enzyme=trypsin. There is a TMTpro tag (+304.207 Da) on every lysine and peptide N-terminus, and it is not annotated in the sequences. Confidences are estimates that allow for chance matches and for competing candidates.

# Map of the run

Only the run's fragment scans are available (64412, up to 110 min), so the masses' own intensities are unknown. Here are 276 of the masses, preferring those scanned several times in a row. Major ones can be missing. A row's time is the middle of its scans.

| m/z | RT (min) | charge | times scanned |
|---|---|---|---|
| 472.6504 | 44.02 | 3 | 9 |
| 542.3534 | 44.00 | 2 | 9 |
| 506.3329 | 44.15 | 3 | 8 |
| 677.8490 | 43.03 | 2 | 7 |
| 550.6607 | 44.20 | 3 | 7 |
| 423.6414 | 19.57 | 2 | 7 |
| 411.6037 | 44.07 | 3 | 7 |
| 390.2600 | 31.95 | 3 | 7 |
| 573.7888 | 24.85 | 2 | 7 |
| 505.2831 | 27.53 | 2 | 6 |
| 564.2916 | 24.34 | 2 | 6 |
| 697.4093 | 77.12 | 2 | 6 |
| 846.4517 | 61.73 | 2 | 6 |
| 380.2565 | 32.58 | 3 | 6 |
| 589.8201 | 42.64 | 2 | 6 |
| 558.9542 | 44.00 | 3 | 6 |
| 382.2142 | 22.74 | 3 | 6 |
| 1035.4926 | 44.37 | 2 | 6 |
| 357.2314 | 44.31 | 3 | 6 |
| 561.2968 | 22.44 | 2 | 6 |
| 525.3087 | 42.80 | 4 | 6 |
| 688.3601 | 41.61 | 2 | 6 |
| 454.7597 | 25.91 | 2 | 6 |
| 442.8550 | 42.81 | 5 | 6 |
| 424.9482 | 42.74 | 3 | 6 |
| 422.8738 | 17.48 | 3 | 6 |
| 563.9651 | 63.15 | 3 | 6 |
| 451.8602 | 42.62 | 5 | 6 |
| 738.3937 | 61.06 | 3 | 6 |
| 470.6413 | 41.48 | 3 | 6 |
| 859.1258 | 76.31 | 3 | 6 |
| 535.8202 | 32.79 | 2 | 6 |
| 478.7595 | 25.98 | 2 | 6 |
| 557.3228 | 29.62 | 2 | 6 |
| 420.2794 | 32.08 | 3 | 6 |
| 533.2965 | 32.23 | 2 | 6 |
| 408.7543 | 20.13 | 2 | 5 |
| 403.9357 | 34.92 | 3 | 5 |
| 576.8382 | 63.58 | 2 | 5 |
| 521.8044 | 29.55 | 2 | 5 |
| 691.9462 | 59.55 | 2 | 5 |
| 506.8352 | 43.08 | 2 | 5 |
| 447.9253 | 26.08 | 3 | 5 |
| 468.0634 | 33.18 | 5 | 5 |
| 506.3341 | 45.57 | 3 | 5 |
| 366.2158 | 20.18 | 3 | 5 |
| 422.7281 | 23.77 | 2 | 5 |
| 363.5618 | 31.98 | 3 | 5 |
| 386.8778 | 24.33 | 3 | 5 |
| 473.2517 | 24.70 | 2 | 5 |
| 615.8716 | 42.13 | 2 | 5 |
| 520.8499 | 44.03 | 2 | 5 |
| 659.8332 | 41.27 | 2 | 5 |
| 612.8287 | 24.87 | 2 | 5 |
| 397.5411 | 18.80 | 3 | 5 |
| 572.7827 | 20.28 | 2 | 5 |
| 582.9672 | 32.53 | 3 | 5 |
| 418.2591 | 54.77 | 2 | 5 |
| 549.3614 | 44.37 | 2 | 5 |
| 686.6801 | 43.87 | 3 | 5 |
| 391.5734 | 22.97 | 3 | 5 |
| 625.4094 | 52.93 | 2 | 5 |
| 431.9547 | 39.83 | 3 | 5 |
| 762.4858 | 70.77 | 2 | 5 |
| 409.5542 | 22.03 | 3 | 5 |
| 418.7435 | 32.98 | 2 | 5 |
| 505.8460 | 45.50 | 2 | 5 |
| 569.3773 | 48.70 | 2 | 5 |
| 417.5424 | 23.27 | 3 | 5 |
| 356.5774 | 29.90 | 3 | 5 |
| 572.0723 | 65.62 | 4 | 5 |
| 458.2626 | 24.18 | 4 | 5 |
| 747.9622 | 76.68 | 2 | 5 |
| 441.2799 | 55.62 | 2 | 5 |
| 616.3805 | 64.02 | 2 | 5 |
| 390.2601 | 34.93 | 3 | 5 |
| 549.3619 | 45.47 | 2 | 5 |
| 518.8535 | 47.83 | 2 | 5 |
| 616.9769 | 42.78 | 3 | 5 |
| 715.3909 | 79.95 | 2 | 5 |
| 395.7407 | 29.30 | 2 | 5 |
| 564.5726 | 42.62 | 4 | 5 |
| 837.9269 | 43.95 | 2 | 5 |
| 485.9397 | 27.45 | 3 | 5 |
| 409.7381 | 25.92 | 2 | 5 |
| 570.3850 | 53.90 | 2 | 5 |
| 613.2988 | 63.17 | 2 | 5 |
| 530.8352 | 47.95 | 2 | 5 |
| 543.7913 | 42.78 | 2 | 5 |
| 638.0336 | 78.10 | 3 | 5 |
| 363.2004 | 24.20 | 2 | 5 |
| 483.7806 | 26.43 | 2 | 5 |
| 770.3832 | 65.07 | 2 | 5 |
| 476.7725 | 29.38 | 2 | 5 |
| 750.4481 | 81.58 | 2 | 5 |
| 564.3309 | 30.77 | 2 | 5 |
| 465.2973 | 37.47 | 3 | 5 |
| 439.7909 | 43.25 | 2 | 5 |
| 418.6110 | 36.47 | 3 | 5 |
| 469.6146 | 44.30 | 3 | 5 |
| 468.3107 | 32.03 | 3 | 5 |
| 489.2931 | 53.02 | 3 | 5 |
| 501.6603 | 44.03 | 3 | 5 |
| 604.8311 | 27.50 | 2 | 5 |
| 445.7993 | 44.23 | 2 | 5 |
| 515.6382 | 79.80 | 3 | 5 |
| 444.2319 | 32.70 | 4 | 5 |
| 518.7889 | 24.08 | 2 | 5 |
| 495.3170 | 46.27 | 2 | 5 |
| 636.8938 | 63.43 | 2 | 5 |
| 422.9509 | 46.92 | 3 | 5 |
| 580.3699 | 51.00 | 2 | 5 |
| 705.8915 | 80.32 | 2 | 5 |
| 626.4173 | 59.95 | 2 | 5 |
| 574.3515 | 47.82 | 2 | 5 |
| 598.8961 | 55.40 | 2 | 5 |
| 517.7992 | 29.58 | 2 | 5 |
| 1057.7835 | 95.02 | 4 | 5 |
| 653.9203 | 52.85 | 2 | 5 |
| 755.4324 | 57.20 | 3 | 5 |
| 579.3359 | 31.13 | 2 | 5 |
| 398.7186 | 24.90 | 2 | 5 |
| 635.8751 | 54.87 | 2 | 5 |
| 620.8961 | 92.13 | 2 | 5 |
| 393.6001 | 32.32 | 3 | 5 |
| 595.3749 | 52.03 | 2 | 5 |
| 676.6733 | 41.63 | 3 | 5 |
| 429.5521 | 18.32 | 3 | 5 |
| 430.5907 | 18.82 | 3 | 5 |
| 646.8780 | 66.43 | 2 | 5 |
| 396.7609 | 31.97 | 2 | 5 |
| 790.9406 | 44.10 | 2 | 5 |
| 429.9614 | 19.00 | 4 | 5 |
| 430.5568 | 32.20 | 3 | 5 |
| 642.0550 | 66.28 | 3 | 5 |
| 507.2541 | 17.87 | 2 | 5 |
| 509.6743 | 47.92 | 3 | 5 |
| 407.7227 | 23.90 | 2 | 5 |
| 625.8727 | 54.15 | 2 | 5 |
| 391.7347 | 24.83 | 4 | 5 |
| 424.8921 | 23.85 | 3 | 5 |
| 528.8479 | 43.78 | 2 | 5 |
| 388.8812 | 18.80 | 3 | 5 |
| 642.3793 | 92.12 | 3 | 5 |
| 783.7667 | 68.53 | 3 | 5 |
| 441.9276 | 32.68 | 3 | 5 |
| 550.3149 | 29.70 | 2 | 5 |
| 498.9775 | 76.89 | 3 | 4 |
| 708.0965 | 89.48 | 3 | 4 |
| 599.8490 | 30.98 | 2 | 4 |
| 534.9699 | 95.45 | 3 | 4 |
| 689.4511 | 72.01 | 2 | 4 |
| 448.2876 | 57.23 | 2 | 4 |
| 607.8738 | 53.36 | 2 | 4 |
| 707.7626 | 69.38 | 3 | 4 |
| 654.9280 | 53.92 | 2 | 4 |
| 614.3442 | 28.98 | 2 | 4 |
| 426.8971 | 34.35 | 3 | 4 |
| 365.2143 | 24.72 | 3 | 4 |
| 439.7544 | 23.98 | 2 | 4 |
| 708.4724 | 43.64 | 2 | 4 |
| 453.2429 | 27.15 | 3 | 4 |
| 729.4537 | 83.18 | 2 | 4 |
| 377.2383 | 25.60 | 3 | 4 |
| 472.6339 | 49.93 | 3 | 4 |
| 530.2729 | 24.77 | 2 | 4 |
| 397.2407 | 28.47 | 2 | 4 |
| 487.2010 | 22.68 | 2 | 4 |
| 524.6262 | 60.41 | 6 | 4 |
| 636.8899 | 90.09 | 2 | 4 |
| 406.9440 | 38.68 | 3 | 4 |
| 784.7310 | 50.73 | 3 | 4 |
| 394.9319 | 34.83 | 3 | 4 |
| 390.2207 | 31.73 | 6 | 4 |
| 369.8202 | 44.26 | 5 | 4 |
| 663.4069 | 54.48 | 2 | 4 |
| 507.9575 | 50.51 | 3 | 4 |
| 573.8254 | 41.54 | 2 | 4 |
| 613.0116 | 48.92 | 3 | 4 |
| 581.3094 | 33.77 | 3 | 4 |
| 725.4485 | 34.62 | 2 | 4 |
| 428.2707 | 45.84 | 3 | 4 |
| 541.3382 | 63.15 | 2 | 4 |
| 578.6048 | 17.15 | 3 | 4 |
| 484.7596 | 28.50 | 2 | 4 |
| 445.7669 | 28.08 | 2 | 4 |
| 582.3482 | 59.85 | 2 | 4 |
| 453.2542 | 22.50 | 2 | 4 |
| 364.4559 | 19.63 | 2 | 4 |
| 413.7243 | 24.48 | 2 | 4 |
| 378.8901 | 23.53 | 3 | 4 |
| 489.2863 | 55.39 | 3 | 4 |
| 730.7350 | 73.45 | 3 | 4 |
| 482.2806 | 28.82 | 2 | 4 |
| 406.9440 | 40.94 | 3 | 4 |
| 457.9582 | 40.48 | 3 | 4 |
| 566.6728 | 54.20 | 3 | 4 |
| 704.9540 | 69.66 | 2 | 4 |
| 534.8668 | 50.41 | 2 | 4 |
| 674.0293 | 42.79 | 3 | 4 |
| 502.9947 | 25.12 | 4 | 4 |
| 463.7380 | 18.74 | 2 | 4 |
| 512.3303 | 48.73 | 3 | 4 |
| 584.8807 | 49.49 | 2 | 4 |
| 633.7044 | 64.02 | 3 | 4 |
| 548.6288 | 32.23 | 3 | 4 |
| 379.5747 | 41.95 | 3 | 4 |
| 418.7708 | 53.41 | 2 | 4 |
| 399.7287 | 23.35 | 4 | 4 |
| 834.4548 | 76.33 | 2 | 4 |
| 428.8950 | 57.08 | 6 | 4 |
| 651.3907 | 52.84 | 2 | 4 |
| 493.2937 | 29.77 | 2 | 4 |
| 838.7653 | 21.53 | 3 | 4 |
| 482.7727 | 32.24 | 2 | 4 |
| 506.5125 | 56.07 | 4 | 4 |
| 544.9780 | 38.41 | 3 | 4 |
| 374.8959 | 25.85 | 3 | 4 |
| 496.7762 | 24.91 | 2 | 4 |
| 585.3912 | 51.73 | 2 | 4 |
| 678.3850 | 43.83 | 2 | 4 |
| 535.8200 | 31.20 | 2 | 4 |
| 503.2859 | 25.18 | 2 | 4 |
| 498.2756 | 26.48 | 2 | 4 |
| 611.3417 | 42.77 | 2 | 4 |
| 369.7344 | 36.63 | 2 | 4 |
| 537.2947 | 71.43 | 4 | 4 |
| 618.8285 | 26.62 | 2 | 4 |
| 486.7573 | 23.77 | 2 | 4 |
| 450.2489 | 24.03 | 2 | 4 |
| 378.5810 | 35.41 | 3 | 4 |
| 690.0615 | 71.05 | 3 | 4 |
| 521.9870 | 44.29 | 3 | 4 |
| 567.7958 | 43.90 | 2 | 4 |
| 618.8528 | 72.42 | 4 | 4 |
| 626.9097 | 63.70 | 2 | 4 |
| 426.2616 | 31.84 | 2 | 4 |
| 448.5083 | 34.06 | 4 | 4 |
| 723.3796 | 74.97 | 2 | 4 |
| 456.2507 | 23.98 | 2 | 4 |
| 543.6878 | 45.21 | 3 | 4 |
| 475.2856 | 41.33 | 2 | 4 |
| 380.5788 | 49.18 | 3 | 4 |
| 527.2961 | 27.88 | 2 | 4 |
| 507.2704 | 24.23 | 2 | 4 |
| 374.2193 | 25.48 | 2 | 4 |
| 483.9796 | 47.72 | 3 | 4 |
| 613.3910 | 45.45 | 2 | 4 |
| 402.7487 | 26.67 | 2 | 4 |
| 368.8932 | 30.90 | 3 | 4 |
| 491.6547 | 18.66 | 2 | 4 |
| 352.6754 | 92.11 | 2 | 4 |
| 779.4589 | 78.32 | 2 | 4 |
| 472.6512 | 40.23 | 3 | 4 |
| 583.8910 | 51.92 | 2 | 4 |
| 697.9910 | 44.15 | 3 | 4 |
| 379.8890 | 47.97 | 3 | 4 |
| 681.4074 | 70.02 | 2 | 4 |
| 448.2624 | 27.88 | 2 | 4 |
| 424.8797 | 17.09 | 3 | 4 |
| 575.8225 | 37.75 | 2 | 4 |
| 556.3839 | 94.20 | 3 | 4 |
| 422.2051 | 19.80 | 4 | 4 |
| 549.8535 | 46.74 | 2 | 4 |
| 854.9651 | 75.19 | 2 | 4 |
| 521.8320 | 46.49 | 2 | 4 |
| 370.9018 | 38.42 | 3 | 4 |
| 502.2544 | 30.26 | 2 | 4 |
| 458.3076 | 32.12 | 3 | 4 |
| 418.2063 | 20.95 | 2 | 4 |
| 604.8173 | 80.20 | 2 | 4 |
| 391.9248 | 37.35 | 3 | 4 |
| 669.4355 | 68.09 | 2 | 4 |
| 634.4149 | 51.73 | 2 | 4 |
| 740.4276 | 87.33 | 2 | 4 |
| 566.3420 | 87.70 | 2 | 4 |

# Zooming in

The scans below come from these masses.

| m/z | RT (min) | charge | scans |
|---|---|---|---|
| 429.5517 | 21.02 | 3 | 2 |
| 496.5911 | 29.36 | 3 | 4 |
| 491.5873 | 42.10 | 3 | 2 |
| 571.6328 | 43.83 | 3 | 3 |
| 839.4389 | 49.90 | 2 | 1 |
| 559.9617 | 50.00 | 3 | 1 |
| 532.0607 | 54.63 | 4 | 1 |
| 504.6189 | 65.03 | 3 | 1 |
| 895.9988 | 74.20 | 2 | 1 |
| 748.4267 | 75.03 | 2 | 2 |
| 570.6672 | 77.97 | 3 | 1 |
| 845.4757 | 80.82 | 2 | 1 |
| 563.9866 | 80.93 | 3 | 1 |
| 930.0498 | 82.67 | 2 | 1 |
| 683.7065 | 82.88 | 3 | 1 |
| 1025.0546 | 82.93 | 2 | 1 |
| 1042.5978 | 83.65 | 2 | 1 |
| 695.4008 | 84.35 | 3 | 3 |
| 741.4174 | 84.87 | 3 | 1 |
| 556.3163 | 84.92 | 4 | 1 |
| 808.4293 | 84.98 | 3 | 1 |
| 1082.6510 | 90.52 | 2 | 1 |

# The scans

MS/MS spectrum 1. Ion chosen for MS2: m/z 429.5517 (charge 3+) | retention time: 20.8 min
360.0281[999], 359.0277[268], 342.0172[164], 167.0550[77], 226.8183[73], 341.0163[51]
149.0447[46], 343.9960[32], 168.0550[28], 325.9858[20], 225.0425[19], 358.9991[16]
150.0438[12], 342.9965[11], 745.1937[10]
Plausible peptides: unassigned

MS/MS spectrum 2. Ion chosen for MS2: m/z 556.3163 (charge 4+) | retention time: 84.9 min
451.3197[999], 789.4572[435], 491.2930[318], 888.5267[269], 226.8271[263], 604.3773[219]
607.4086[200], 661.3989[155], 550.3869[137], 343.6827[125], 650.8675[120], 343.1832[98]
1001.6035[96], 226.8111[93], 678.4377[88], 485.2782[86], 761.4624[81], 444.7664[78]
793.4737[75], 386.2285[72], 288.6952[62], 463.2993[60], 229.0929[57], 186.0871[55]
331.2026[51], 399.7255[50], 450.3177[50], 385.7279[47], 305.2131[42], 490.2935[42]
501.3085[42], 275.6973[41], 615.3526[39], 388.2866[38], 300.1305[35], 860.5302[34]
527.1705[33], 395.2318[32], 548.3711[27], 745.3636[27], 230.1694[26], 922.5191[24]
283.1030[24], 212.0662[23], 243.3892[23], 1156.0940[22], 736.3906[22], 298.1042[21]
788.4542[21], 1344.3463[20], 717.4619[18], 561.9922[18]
Plausible peptides:
1. WIGQVLNNAEDAGVK (0.99)
Peak assignments: 451.3197 y1 +K, 550.3869 y2 +V, 275.6973 y2(2+), 607.4086 y3 +G, 793.4737 y5 +DA, 922.5191 y6 +E, 491.2930 b1 +W, 604.3773 b2 +I, 661.3989 b3 +G, 789.4572 b4 +Q, 888.5267 b5 +V, 1001.6035 b6 +L, 463.2993 a1, 761.4624 a4, 860.5302 a5, 186.0871 int. GQ, 229.0929 int. NN, 300.1305 int. NNA, 305.2131 intact tag

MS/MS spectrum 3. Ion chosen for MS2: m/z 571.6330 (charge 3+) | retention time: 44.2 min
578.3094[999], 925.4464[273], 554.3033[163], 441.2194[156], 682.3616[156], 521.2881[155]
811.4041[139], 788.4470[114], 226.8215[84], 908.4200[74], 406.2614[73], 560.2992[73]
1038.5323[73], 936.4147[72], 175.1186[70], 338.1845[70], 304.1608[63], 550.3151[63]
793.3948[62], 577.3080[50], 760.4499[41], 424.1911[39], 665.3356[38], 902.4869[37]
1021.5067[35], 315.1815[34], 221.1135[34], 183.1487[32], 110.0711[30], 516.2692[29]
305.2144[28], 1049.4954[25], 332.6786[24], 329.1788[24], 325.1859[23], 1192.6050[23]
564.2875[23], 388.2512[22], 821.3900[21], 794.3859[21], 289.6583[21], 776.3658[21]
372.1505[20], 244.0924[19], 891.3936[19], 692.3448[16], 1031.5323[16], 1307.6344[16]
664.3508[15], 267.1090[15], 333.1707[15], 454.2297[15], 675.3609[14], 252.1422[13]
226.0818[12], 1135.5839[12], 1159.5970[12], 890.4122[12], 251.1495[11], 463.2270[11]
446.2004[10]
Plausible peptides:
1. TN[+0.9840]GPLNEQLHER (0.99)
Peak assignments: 175.1186 y1 +R, 304.1608 y2 +E, 441.2194 y3 +H, 221.1135 y3(2+), 554.3033 y4 +L, 682.3616 y5 +Q, 811.4041 y6 +E, 925.4464 y7 +N, 463.2270 y7(2+), 1038.5323 y8 +L, 1135.5839 y9 +P, 1192.6050 y10 +G, 1307.6344 y11 +N[+0.9840], 406.2614 b1 +T, 521.2881 b2 +N[+0.9840], 578.3094 b3 +G, 675.3609 b4 +P, 788.4470 b5 +L, 902.4869 b6 +N, 1031.5323 b7 +E, 1159.5970 b8 +Q, 424.1911 y3-17, 664.3508 y5-18, 665.3356 y5-17, 332.6786 y5-18(2+), 333.1707 y5-17(2+), 793.3948 y6-18, 908.4200 y7-17, 1021.5067 y8-17, 560.2992 b3-18, 550.3151 a3, 760.4499 a5, 226.0818 int. NE-18, 244.0924 int. NE, 251.1495 int. LH, 267.1090 int. HE, 325.1859 int. PLN, 372.1505 int. NEQ, 454.2297 int. PLNE, 110.0711 Imm-H, 305.2144 intact tag

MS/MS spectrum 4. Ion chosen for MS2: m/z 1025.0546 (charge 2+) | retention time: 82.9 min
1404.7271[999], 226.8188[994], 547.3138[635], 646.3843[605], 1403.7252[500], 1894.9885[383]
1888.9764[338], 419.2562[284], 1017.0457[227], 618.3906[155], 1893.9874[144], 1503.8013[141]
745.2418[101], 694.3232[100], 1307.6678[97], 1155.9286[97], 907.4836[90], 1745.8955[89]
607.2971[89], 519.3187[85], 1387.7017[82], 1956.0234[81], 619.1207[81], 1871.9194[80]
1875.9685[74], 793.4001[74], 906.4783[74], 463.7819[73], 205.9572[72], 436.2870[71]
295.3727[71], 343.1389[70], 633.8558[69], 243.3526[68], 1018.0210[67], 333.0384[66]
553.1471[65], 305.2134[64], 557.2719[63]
Plausible peptides:
1. NQVPSIAEIVSGNNFR (0.90)
Peak assignments: 607.2971 y5, 694.3232 y6 +S, 793.4001 y7 +V, 906.4783 y8 +I, 1403.7252 y13, 419.2562 b1 +N, 547.3138 b2 +Q, 646.3843 b3 +V, 519.3187 a2, 618.3906 a3, 305.2134 intact tag

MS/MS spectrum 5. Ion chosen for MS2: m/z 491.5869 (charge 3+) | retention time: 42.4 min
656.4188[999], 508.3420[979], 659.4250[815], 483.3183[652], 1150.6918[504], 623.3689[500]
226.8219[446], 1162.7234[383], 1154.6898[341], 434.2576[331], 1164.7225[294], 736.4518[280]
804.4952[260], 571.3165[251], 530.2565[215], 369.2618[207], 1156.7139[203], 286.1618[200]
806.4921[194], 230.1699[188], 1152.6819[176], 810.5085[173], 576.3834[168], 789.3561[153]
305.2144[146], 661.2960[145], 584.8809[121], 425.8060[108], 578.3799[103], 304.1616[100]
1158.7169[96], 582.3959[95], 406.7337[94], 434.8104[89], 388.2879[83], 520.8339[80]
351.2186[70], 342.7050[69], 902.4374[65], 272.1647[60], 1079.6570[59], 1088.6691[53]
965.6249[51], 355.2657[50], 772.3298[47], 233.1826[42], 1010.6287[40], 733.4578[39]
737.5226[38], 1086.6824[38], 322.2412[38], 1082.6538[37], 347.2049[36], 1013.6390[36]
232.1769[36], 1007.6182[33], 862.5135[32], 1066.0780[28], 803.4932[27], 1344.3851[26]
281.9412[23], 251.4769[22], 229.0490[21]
Plausible peptides:
1. EHLQMPEQ[+0.9840]R (0.70)
Peak assignments: 304.1616 y2 +Q[+0.9840]R, 530.2565 y4 +PE, 661.2960 y5 +M, 789.3561 y6 +Q, 902.4374 y7 +L, 434.2576 b1 +E, 571.3165 b2 +H, 286.1618 b2(2+), 342.7050 b3(2+) +L, 406.7337 b4(2+) +Q, 772.3298 y6-17, 305.2144 intact tag

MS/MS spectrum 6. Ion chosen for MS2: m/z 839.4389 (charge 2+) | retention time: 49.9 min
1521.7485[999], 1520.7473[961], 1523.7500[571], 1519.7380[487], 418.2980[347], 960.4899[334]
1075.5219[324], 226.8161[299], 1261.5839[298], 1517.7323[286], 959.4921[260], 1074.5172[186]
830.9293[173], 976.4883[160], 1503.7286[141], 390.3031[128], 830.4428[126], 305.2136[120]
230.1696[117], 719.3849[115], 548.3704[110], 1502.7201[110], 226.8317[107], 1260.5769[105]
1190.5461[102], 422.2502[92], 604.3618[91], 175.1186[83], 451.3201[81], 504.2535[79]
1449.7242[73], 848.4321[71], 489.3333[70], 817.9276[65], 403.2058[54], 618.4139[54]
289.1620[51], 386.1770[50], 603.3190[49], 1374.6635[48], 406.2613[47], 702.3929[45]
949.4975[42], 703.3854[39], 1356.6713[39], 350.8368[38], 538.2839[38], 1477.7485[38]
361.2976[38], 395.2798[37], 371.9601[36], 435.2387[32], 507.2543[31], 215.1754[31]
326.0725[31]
Plausible peptides:
1. LADDEQVVTNGGR (0.99)
Peak assignments: 175.1186 y1 +R, 289.1620 y3 +GG, 403.2058 y4 +N, 504.2535 y5 +T, 603.3190 y6 +V, 702.3929 y7 +V, 830.4428 y8 +Q, 959.4921 y9 +E, 1074.5172 y10 +D, 1260.5769 y12 +AD, 418.2980 b1 +L, 489.3333 b2 +A, 604.3618 b3 +D, 719.3849 b4 +D, 848.4321 b5 +E, 976.4883 b6 +Q, 386.1770 y4-17, 390.3031 a1, 830.9293 precursor-17(2+), 305.2136 intact tag

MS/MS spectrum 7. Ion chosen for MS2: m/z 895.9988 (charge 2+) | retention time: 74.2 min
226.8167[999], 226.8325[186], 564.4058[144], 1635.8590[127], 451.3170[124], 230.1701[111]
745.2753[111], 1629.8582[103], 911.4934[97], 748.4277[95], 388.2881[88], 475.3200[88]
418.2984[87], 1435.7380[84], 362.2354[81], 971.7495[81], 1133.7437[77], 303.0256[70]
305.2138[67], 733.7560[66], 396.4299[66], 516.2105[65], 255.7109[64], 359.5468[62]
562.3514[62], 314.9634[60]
Plausible peptides:
1. GLSWYNSDLK (0.99)
Peak assignments: 451.3170 y1 +K, 564.4058 y2 +L, 362.2354 b1 +G, 475.3200 b2 +L, 562.3514 b3 +S, 748.4277 b4 +W, 911.4934 b5 +Y, 305.2138 intact tag

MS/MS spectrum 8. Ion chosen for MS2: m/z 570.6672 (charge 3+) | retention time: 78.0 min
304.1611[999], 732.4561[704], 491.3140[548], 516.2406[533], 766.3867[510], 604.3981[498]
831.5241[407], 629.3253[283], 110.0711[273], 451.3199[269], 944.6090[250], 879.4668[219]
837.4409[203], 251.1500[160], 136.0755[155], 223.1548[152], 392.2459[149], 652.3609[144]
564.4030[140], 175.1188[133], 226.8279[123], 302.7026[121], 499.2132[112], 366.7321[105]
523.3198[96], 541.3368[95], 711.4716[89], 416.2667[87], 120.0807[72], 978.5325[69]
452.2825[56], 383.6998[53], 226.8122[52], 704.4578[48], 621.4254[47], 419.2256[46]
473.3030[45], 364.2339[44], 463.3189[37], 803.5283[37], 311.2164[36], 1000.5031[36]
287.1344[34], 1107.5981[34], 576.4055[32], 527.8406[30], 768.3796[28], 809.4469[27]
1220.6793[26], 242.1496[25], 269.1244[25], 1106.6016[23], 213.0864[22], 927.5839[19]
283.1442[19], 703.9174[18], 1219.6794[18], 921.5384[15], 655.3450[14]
Plausible peptides:
1. SVLQVLHIPDER (0.99)
Peak assignments: 175.1188 y1 +R, 304.1611 y2 +E, 516.2406 y4 +PD, 629.3253 y5 +I, 766.3867 y6 +H, 383.6998 y6(2+), 879.4668 y7 +L, 978.5325 y8 +V, 1106.6016 y9 +Q, 1219.6794 y10 +L, 392.2459 b1 +S, 491.3140 b2 +V, 604.3981 b3 +L, 732.4561 b4 +Q, 831.5241 b5 +V, 944.6090 b6 +L, 541.3368 b7(2+) +H, 703.9174 b10(2+) +IPD, 287.1344 y2-17, 499.2132 y4-17, 473.3030 b2-18, 927.5839 b6-17, 463.3189 a2, 576.4055 a3, 704.4578 a4, 803.5283 a5, 213.0864 int. PD, 223.1548 int. LH-28, 242.1496 int. LQ, 251.1500 int. LH, 364.2339 int. LHI, 110.0711 Imm-H, 1220.6793 y10 iso1
Looks chimeric with: FAENAYFIK (3+, m/z 570.99): 451.3199 y1, 523.3198 b2, 564.4030 y2, 652.3609 b3, 711.4716 y3, 837.4409 b5, 1000.5031 b6

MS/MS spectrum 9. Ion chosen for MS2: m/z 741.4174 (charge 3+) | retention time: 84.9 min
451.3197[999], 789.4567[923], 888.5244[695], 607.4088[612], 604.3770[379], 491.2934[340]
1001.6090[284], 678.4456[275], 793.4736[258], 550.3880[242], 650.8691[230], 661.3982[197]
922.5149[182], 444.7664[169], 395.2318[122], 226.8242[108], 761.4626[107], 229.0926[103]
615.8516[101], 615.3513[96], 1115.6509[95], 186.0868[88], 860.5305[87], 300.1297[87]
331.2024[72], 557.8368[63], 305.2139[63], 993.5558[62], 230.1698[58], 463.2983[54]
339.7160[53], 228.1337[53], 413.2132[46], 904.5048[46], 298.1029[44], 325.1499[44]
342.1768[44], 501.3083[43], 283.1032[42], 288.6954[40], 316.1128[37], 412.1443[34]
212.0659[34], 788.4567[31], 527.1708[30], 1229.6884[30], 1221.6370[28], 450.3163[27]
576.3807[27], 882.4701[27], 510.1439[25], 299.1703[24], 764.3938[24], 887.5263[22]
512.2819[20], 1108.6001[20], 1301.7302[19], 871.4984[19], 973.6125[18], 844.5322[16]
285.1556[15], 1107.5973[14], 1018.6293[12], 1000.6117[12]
The same neutral mass as scan 2, at another charge and at about the same time. The peaks in common include that scan's b4, b5, b6, y1, y2, y3, y5 and y6.
Plausible peptides:
1. WIGQVLNNAEDAGVK (0.99)
Peak assignments: 451.3197 y1 +K, 550.3880 y2 +V, 607.4088 y3 +G, 678.4456 y4 +A, 793.4736 y5 +D, 922.5149 y6 +E, 993.5558 y7 +A, 1107.5973 y8 +N, 1221.6370 y9 +N, 491.2934 b1 +W, 604.3770 b2 +I, 661.3982 b3 +G, 789.4567 b4 +Q, 888.5244 b5 +V, 1001.6090 b6 +L, 1115.6509 b7 +N, 1229.6884 b8 +N, 904.5048 y6-18, 871.4984 b5-17, 463.2983 a1, 576.3807 a2, 761.4626 a4, 860.5305 a5, 973.6125 a6, 186.0868 int. GQ, 228.1337 int. QV, 229.0926 int. NN, 285.1556 int. GQV, 298.1029 int. AED-18, 299.1703 int. IGQ, 300.1297 int. NNA, 316.1128 int. AED, 342.1768 int. LNN, 413.2132 int. LNNA, 305.2139 intact tag

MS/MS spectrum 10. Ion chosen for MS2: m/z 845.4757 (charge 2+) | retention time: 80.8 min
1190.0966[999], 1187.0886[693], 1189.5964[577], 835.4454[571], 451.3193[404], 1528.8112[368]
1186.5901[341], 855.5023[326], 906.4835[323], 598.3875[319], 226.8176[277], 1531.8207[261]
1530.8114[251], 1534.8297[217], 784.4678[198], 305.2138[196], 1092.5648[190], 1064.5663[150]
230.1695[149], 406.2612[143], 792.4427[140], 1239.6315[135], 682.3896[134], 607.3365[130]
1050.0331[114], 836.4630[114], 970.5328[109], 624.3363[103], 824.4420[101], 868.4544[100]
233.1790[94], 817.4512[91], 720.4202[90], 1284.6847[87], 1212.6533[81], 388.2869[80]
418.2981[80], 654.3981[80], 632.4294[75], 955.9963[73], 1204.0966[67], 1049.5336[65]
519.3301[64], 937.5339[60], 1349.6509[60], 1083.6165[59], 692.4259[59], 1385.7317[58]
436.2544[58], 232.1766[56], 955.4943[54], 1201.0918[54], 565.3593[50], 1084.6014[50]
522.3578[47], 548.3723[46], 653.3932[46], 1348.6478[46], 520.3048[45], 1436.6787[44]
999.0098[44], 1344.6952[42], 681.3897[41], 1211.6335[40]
Plausible peptides:
1. TGGSLDAWFK (0.99)
Peak assignments: 451.3193 y1 +K, 598.3875 y2 +F, 784.4678 y3 +W, 855.5023 y4 +A, 970.5328 y5 +D, 1083.6165 y6 +L, 1284.6847 y9 +GGS, 406.2612 b1 +T, 520.3048 b3 +GG, 607.3365 b4 +S, 720.4202 b5 +L, 835.4454 b6 +D, 906.4835 b7 +A, 1092.5648 b8 +W, 1239.6315 b9 +F, 692.4259 a5, 1064.5663 a8, 1211.6335 a9, 836.4630 precursor-18(2+), 305.2138 intact tag
Looks chimeric with: LYNEIFQVKPEDK (3+, m/z 845.83): 792.4427 y4, 824.4420 b4, 937.5339 b5, 1084.6014 b6, 1212.6533 b7

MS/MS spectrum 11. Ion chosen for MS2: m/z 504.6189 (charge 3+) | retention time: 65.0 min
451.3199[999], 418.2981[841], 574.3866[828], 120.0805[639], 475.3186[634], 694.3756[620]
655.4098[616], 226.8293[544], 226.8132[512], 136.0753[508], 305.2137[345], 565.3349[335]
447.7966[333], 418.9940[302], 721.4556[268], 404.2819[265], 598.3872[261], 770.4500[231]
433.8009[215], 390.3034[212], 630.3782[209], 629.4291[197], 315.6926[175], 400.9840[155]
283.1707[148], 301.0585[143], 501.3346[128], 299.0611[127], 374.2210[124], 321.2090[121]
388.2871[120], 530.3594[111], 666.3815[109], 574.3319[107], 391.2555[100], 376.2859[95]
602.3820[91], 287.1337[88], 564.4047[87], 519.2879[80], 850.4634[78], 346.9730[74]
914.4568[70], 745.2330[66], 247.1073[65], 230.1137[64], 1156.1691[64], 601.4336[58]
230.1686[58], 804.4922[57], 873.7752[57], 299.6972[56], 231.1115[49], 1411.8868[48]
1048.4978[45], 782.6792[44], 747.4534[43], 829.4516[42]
Plausible peptides:
1. IM[+15.9949]EYGFK (0.99)
Peak assignments: 451.3199 y1 +K, 598.3872 y2 +F, 299.6972 y2(2+), 655.4098 y3 +G, 418.2981 b1 +I, 565.3349 b2 +M[+15.9949], 694.3756 b3 +E, 914.4568 b5 +YG, 501.3346 b2-64, 630.3782 b3-64, 850.4634 b5-64, 390.3034 a1, 666.3815 a3, 120.0805 Imm-F, 136.0753 Imm-Y, 305.2137 intact tag

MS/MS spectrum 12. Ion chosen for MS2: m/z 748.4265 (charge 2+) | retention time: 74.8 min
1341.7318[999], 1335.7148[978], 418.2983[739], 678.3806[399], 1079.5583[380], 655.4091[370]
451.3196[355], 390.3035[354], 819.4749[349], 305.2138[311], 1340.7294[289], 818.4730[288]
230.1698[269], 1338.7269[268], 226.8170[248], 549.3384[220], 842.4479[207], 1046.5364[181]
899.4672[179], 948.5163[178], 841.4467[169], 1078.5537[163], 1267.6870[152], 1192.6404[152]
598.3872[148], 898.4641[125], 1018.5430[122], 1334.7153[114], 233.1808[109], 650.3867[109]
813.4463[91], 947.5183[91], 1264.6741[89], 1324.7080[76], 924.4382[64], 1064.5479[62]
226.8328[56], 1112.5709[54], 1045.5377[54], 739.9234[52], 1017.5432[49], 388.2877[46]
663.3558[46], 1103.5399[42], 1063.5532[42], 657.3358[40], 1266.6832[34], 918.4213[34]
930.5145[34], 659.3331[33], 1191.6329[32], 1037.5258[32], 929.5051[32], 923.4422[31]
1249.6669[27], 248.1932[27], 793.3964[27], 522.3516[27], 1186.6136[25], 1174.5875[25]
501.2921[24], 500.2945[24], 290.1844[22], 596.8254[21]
Relative to scan 11, the neutral mass is about 16.00 Da lighter. Recurring here: that scan's b1, y1, y2 and y3. Moved by the same mass: scan 11's b2 to 549.3384, b3 to 678.3806, b5 to 898.4641.
Plausible peptides:
1. IMEYGFK (0.99)
Peak assignments: 451.3196 y1 +K, 598.3872 y2 +F, 655.4091 y3 +G, 818.4730 y4 +Y, 947.5183 y5 +E, 1078.5537 y6 +M, 418.2983 b1 +I, 549.3384 b2 +M, 678.3806 b3 +E, 841.4467 b4 +Y, 898.4641 b5 +G, 1045.5377 b6 +F, 929.5051 y5-18, 390.3035 a1, 650.3867 a3, 813.4463 a4, 1017.5432 a6, 305.2138 intact tag, 930.5145 y5-18 iso1

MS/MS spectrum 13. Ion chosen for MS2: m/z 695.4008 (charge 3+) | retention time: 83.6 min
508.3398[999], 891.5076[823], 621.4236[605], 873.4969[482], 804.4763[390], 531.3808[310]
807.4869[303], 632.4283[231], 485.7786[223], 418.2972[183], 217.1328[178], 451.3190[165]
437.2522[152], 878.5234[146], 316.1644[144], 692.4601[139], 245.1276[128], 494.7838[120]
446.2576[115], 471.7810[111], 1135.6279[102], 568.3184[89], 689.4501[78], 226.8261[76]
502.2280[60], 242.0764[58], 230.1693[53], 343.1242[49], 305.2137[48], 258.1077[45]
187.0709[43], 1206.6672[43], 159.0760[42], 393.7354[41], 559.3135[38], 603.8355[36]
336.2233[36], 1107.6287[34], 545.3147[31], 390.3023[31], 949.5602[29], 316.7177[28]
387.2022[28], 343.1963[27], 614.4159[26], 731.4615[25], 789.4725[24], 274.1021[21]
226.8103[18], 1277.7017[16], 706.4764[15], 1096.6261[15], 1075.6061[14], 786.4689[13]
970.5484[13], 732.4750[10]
Plausible peptides:
1. LLTGDSPFAAN[+0.9840]ALGK (0.99)
Peak assignments: 451.3190 y1 +K, 508.3398 y2 +G, 621.4236 y3 +L, 692.4601 y4 +A, 807.4869 y5 +N[+0.9840], 878.5234 y6 +A, 949.5602 y7 +A, 1096.6261 y8 +F, 418.2972 b1 +L, 531.3808 b2 +L, 632.4283 b3 +T, 689.4501 b4 +G, 804.4763 b5 +D, 891.5076 b6 +S, 1135.6279 b8 +PF, 1206.6672 b9 +A, 1277.7017 b10 +A, 614.4159 b3-18, 786.4689 b5-18, 873.4969 b6-18, 970.5484 b7-18, 390.3023 a1, 1107.6287 a8, 159.0760 int. TG, 187.0709 int. AN[+0.9840], 217.1328 int. PF-28, 245.1276 int. PF, 258.1077 int. AAN[+0.9840], 274.1021 int. TGD, 316.1644 int. PFA, 387.2022 int. PFAA, 502.2280 int. PFAAN[+0.9840], 305.2137 intact tag

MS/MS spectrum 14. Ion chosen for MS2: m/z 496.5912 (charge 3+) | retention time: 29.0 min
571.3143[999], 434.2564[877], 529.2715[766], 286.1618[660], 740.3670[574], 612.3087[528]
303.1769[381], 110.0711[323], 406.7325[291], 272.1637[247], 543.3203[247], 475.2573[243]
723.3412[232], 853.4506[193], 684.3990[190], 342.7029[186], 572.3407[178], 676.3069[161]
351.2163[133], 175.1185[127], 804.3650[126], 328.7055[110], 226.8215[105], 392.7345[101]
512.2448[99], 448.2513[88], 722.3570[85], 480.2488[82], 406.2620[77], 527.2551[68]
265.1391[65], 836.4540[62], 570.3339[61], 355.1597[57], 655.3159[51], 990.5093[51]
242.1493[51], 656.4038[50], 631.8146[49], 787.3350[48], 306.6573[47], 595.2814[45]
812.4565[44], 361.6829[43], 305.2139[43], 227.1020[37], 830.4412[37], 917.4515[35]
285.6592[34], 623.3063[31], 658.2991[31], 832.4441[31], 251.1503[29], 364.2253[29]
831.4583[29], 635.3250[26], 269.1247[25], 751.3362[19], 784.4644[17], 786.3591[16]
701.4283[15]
Plausible peptides:
1. EHLQM[+15.9949]PEQR (0.99)
Peak assignments: 175.1185 y1 +R, 303.1769 y2 +Q, 529.2715 y4 +PE, 265.1391 y4(2+), 676.3069 y5 +M[+15.9949], 804.3650 y6 +Q, 917.4515 y7 +L, 434.2564 b1 +E, 571.3143 b2 +H, 286.1618 b2(2+), 684.3990 b3 +L, 342.7029 b3(2+), 812.4565 b4 +Q, 406.7325 b4(2+), 480.2488 b5(2+) +M[+15.9949], 512.2448 y4-17, 612.3087 y5-64, 658.2991 y5-18, 740.3670 y6-64, 786.3591 y6-18, 787.3350 y6-17, 853.4506 y7-64, 990.5093 y8-64, 406.2620 a1, 543.3203 a2, 656.4038 a3, 784.4644 a4, 475.2573 precursor-64(3+), 227.1020 int. PE, 242.1493 int. LQ, 251.1503 int. HL, 355.1597 int. PEQ, 110.0711 Imm-H, 305.2139 intact tag

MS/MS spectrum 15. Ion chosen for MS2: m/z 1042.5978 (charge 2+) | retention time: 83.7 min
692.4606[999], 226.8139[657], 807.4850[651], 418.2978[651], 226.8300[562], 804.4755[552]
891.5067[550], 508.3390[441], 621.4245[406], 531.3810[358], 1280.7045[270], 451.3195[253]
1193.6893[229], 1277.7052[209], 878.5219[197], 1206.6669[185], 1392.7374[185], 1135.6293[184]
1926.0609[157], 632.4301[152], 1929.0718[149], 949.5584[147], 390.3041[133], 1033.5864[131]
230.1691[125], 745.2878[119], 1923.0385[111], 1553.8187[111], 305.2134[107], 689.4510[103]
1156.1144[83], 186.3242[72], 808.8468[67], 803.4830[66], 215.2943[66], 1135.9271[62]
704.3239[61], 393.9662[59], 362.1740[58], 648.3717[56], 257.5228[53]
Same neutral mass as scan 13, in a different charge state and at about the same time. Shared peaks include scan 13's b10, y1, y2, y3, y4, y5, y6 and y7.
Plausible peptides:
1. LLTGDSPFAAN[+0.9840]ALGK (0.99)
Peak assignments: 451.3195 y1 +K, 508.3390 y2 +G, 621.4245 y3 +L, 692.4606 y4 +A, 807.4850 y5 +N[+0.9840], 878.5219 y6 +A, 949.5584 y7 +A, 1193.6893 y9 +PF, 1280.7045 y10 +S, 1553.8187 y13 +TGD, 418.2978 b1 +L, 531.3810 b2 +L, 632.4301 b3 +T, 689.4510 b4 +G, 804.4755 b5 +D, 891.5067 b6 +S, 1135.6293 b8 +PF, 1206.6669 b9 +A, 1277.7052 b10 +A, 1392.7374 b11 +N[+0.9840], 390.3041 a1, 1033.5864 precursor-18(2+), 305.2134 intact tag

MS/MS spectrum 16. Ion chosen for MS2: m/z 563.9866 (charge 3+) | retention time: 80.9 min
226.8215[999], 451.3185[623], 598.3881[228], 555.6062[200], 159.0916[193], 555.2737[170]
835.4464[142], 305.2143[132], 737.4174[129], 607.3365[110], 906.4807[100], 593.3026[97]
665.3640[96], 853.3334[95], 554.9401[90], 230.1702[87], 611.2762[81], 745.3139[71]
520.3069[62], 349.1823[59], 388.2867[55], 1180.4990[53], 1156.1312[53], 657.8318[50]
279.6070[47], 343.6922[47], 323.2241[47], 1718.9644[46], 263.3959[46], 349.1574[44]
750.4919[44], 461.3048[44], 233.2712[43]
The same neutral mass as scan 10, in a different charge state and at about the same time. The peaks in common include that scan's b3, b4, b6, b7, y1 and y2.
Plausible peptides:
1. TGGSLDAWFK (0.99)
Peak assignments: 451.3185 y1 +K, 598.3881 y2 +F, 520.3069 b3 +TGG, 607.3365 b4 +S, 835.4464 b6 +LD, 906.4807 b7 +A, 159.0916 Imm-W, 305.2143 intact tag

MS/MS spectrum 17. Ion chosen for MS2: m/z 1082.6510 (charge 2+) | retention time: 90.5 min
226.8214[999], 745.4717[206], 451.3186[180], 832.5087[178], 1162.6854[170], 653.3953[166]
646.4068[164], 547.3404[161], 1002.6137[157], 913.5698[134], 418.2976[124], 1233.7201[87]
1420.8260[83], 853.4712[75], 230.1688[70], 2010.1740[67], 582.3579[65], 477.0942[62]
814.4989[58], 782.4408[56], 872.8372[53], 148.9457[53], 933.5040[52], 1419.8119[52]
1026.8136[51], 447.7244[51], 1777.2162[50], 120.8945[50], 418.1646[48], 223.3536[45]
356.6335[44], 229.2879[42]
Plausible peptides:
1. IEVVSVAPVLAEAMK (0.99)
Peak assignments: 451.3186 y1 +K, 582.3579 y2 +M, 653.3953 y3 +A, 782.4408 y4 +E, 853.4712 y5 +A, 1162.6854 y8 +PVL, 1233.7201 y9 +A, 1419.8119 y11 +SV, 418.2976 b1 +I, 547.3404 b2 +E, 646.4068 b3 +V, 745.4717 b4 +V, 832.5087 b5 +S, 1002.6137 b7 +VA, 814.4989 b5-18, 913.5698 b6-18, 1420.8260 y11 iso1

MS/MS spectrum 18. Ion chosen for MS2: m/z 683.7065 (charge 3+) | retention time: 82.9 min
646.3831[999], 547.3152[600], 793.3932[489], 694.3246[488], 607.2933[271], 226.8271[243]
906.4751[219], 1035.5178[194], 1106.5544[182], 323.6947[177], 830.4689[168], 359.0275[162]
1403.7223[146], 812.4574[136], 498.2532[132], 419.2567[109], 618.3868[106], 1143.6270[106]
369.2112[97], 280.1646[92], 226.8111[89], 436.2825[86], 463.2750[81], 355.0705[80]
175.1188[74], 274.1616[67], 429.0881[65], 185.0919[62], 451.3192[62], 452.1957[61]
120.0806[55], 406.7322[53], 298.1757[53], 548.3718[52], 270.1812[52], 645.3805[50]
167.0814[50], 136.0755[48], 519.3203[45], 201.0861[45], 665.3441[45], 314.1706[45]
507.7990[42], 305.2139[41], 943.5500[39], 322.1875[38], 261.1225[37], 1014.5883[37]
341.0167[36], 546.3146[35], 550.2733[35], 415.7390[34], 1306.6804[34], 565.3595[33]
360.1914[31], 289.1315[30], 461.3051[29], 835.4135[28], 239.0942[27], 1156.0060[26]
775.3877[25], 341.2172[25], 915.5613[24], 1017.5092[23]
Same neutral mass as scan 4, at another charge and at about the same time. The peaks in common include that scan's b1, b2, b3, y5, y6, y7, y8 and y13.
Plausible peptides:
1. NQVPSIAEIVSGNNFR (0.99)
Peak assignments: 175.1188 y1 +R, 322.1875 y2 +F, 550.2733 y4 +NN, 607.2933 y5 +G, 694.3246 y6 +S, 793.3932 y7 +V, 906.4751 y8 +I, 1035.5178 y9 +E, 1106.5544 y10 +A, 1306.6804 y12 +SI, 1403.7223 y13 +P, 419.2567 b1 +N, 547.3152 b2 +Q, 646.3831 b3 +V, 830.4689 b5 +PS, 943.5500 b6 +I, 1014.5883 b7 +A, 1143.6270 b8 +E, 775.3877 y7-18, 1017.5092 y9-18, 812.4574 b5-18, 519.3203 a2, 618.3868 a3, 915.5613 a6, 167.0814 int. PS-18, 185.0919 int. PS, 201.0861 int. AE, 280.1646 int. PSI-18, 298.1757 int. PSI, 314.1706 int. IAE, 369.2112 int. PSIA, 498.2532 int. PSIAE, 120.0806 Imm-F, 305.2139 intact tag

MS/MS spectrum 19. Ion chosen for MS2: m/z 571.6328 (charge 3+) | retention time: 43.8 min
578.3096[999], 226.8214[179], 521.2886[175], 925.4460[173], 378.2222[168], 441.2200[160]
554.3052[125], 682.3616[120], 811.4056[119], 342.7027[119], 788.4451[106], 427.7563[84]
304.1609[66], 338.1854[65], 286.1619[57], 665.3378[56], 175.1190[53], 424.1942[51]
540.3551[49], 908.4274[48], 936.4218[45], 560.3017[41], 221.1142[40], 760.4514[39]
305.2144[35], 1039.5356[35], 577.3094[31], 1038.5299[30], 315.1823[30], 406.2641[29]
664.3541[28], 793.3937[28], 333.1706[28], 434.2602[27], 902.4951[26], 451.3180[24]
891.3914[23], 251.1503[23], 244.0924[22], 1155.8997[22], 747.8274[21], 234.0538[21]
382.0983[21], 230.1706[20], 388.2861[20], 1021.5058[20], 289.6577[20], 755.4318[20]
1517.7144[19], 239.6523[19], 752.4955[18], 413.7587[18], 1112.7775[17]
Same precursor as scan 3 and at about the same time. Shared peaks include that scan's y2, y3, y3(2+), y4, y5, y6, y7 and y8.
Plausible peptides:
1. TN[+0.9840]GPLNEQLHER (0.99)
Peak assignments: 175.1190 y1 +R, 304.1609 y2 +E, 441.2200 y3 +H, 221.1142 y3(2+), 554.3052 y4 +L, 682.3616 y5 +Q, 811.4056 y6 +E, 925.4460 y7 +N, 1038.5299 y8 +L, 406.2641 b1 +T, 521.2886 b2 +N[+0.9840], 578.3096 b3 +G, 788.4451 b5 +PL, 902.4951 b6 +N, 424.1942 y3-17, 664.3541 y5-18, 665.3378 y5-17, 333.1706 y5-17(2+), 793.3937 y6-18, 908.4274 y7-17, 1021.5058 y8-17, 560.3017 b3-18, 760.4514 a5, 244.0924 int. NE, 251.1503 int. LH, 305.2144 intact tag, 1039.5356 y8 iso1

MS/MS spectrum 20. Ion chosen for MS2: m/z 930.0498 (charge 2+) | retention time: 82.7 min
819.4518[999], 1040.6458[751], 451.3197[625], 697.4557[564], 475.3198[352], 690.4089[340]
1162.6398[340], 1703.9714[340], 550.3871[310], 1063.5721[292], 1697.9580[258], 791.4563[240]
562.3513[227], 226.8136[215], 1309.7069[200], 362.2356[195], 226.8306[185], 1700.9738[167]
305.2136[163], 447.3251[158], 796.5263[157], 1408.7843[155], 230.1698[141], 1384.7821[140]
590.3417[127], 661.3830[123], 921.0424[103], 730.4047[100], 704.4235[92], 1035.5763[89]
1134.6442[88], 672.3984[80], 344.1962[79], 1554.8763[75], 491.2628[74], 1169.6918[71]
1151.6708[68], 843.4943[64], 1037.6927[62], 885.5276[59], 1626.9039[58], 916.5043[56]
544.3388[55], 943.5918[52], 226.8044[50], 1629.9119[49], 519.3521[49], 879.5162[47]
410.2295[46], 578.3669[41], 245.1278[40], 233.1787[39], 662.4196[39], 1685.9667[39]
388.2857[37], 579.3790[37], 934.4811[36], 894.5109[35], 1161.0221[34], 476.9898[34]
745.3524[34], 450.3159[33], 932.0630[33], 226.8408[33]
Plausible peptides:
1. GISQEPFVFVK (0.99)
Peak assignments: 451.3197 y1 +K, 550.3871 y2 +V, 697.4557 y3 +F, 796.5263 y4 +V, 943.5918 y5 +F, 1040.6458 y6 +P, 1169.6918 y7 +E, 1384.7821 y9 +SQ, 362.2356 b1 +G, 475.3198 b2 +I, 562.3513 b3 +S, 690.4089 b4 +Q, 819.4518 b5 +E, 916.5043 b6 +P, 1063.5721 b7 +F, 1162.6398 b8 +V, 1309.7069 b9 +F, 1408.7843 b10 +V, 1151.6708 y7-18, 544.3388 b3-18, 672.3984 b4-18, 447.3251 a2, 662.4196 a4, 791.4563 a5, 1035.5763 a7, 1134.6442 a8, 921.0424 precursor-18(2+), 245.1278 int. PF, 344.1962 int. PFV, 491.2628 int. PFVF, 305.2136 intact tag

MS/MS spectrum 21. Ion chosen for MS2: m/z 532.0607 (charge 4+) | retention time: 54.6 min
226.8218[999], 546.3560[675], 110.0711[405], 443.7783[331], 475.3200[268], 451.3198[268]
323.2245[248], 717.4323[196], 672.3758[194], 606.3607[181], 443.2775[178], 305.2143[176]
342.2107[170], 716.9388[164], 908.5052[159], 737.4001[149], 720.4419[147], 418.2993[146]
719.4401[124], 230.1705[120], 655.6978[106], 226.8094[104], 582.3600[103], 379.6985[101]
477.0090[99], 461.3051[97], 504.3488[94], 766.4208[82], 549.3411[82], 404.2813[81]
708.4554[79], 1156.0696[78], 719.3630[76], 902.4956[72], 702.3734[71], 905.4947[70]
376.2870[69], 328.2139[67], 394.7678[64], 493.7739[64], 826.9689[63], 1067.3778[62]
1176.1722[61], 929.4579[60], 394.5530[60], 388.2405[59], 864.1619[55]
Plausible peptides: no reliable match

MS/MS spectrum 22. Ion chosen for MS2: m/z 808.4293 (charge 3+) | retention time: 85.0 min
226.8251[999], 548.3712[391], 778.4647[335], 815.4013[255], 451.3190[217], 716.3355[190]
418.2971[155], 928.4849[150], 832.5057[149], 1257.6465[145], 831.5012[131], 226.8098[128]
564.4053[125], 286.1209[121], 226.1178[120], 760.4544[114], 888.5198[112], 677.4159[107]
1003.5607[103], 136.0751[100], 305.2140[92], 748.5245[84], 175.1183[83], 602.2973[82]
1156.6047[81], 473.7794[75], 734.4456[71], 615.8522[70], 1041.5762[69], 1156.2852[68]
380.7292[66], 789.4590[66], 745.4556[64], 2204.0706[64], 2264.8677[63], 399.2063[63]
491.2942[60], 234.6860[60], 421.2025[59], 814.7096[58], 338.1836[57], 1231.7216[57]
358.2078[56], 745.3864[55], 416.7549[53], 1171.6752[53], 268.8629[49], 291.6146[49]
Plausible peptides:
1. LGTTTPAGYTDLLVNYTYR (0.99)
Peak assignments: 175.1183 y1 +R, 338.1836 y2 +Y, 602.2973 y4 +YT, 716.3355 y5 +N, 815.4013 y6 +V, 928.4849 y7 +L, 1041.5762 y8 +L, 1156.6047 y9 +D, 1257.6465 y10 +T, 418.2971 b1 +L, 677.4159 b4 +GTT, 778.4647 b5 +T, 1003.5607 b8 +PAG, 399.2063 y6-18(2+), 760.4544 b5-18, 548.3712 a3, 226.1178 int. PAG, 136.0751 Imm-Y, 305.2140 intact tag

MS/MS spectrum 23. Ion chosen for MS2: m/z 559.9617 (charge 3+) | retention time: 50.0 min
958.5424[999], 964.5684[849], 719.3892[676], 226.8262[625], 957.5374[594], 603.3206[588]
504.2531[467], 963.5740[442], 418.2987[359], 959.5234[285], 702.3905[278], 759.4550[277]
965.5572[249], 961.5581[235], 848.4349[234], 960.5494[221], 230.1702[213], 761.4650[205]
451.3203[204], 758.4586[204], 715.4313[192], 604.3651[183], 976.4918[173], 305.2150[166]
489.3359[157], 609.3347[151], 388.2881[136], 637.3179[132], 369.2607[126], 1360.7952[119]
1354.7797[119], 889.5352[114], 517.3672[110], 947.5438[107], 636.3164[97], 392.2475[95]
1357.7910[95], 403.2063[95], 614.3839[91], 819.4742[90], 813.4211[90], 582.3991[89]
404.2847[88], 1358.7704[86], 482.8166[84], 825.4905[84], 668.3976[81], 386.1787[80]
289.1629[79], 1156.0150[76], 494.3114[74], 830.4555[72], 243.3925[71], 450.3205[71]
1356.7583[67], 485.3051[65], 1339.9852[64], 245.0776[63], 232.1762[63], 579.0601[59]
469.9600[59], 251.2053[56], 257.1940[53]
Same neutral mass as scan 6, at another charge and at about the same time. Recurring here: that scan's b5, b6, y3, y4, y5, y6, y7 and y8.
Plausible peptides:
1. LADDEQVVTNGGR (0.99)
Peak assignments: 289.1629 y3 +GGR, 403.2063 y4 +N, 504.2531 y5 +T, 603.3206 y6 +V, 702.3905 y7 +V, 830.4555 y8 +Q, 418.2987 b1 +L, 489.3359 b2 +A, 604.3651 b3 +D, 719.3892 b4 +D, 848.4349 b5 +E, 976.4918 b6 +Q, 386.1787 y4-17, 813.4211 y8-17, 305.2150 intact tag

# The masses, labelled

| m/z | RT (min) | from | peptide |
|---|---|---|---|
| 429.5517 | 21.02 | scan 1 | unassigned |
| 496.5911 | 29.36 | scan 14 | EHLQM[+15.9949]PEQR |
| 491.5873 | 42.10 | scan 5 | EHLQMPEQ[+0.9840]R (uncertain) |
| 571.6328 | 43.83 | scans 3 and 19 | TN[+0.9840]GPLNEQLHER |
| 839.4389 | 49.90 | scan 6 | LADDEQVVTNGGR |
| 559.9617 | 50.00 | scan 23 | LADDEQVVTNGGR |
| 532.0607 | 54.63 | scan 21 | unassigned |
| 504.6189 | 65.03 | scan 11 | IM[+15.9949]EYGFK |
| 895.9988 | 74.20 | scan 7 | GLSWYNSDLK |
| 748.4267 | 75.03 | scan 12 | IMEYGFK |
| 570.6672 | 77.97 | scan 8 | SVLQVLHIPDER |
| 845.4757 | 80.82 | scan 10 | TGGSLDAWFK |
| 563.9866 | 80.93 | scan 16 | TGGSLDAWFK |
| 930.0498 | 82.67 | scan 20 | GISQEPFVFVK |
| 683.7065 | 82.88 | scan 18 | NQVPSIAEIVSGNNFR |
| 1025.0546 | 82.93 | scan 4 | NQVPSIAEIVSGNNFR |
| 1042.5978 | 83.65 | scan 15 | LLTGDSPFAAN[+0.9840]ALGK |
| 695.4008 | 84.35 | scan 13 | LLTGDSPFAAN[+0.9840]ALGK |
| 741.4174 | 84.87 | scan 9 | WIGQVLNNAEDAGVK |
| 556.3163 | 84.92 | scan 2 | WIGQVLNNAEDAGVK |
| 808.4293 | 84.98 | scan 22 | LGTTTPAGYTDLLVNYTYR |
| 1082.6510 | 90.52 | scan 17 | IEVVSVAPVLAEAMK |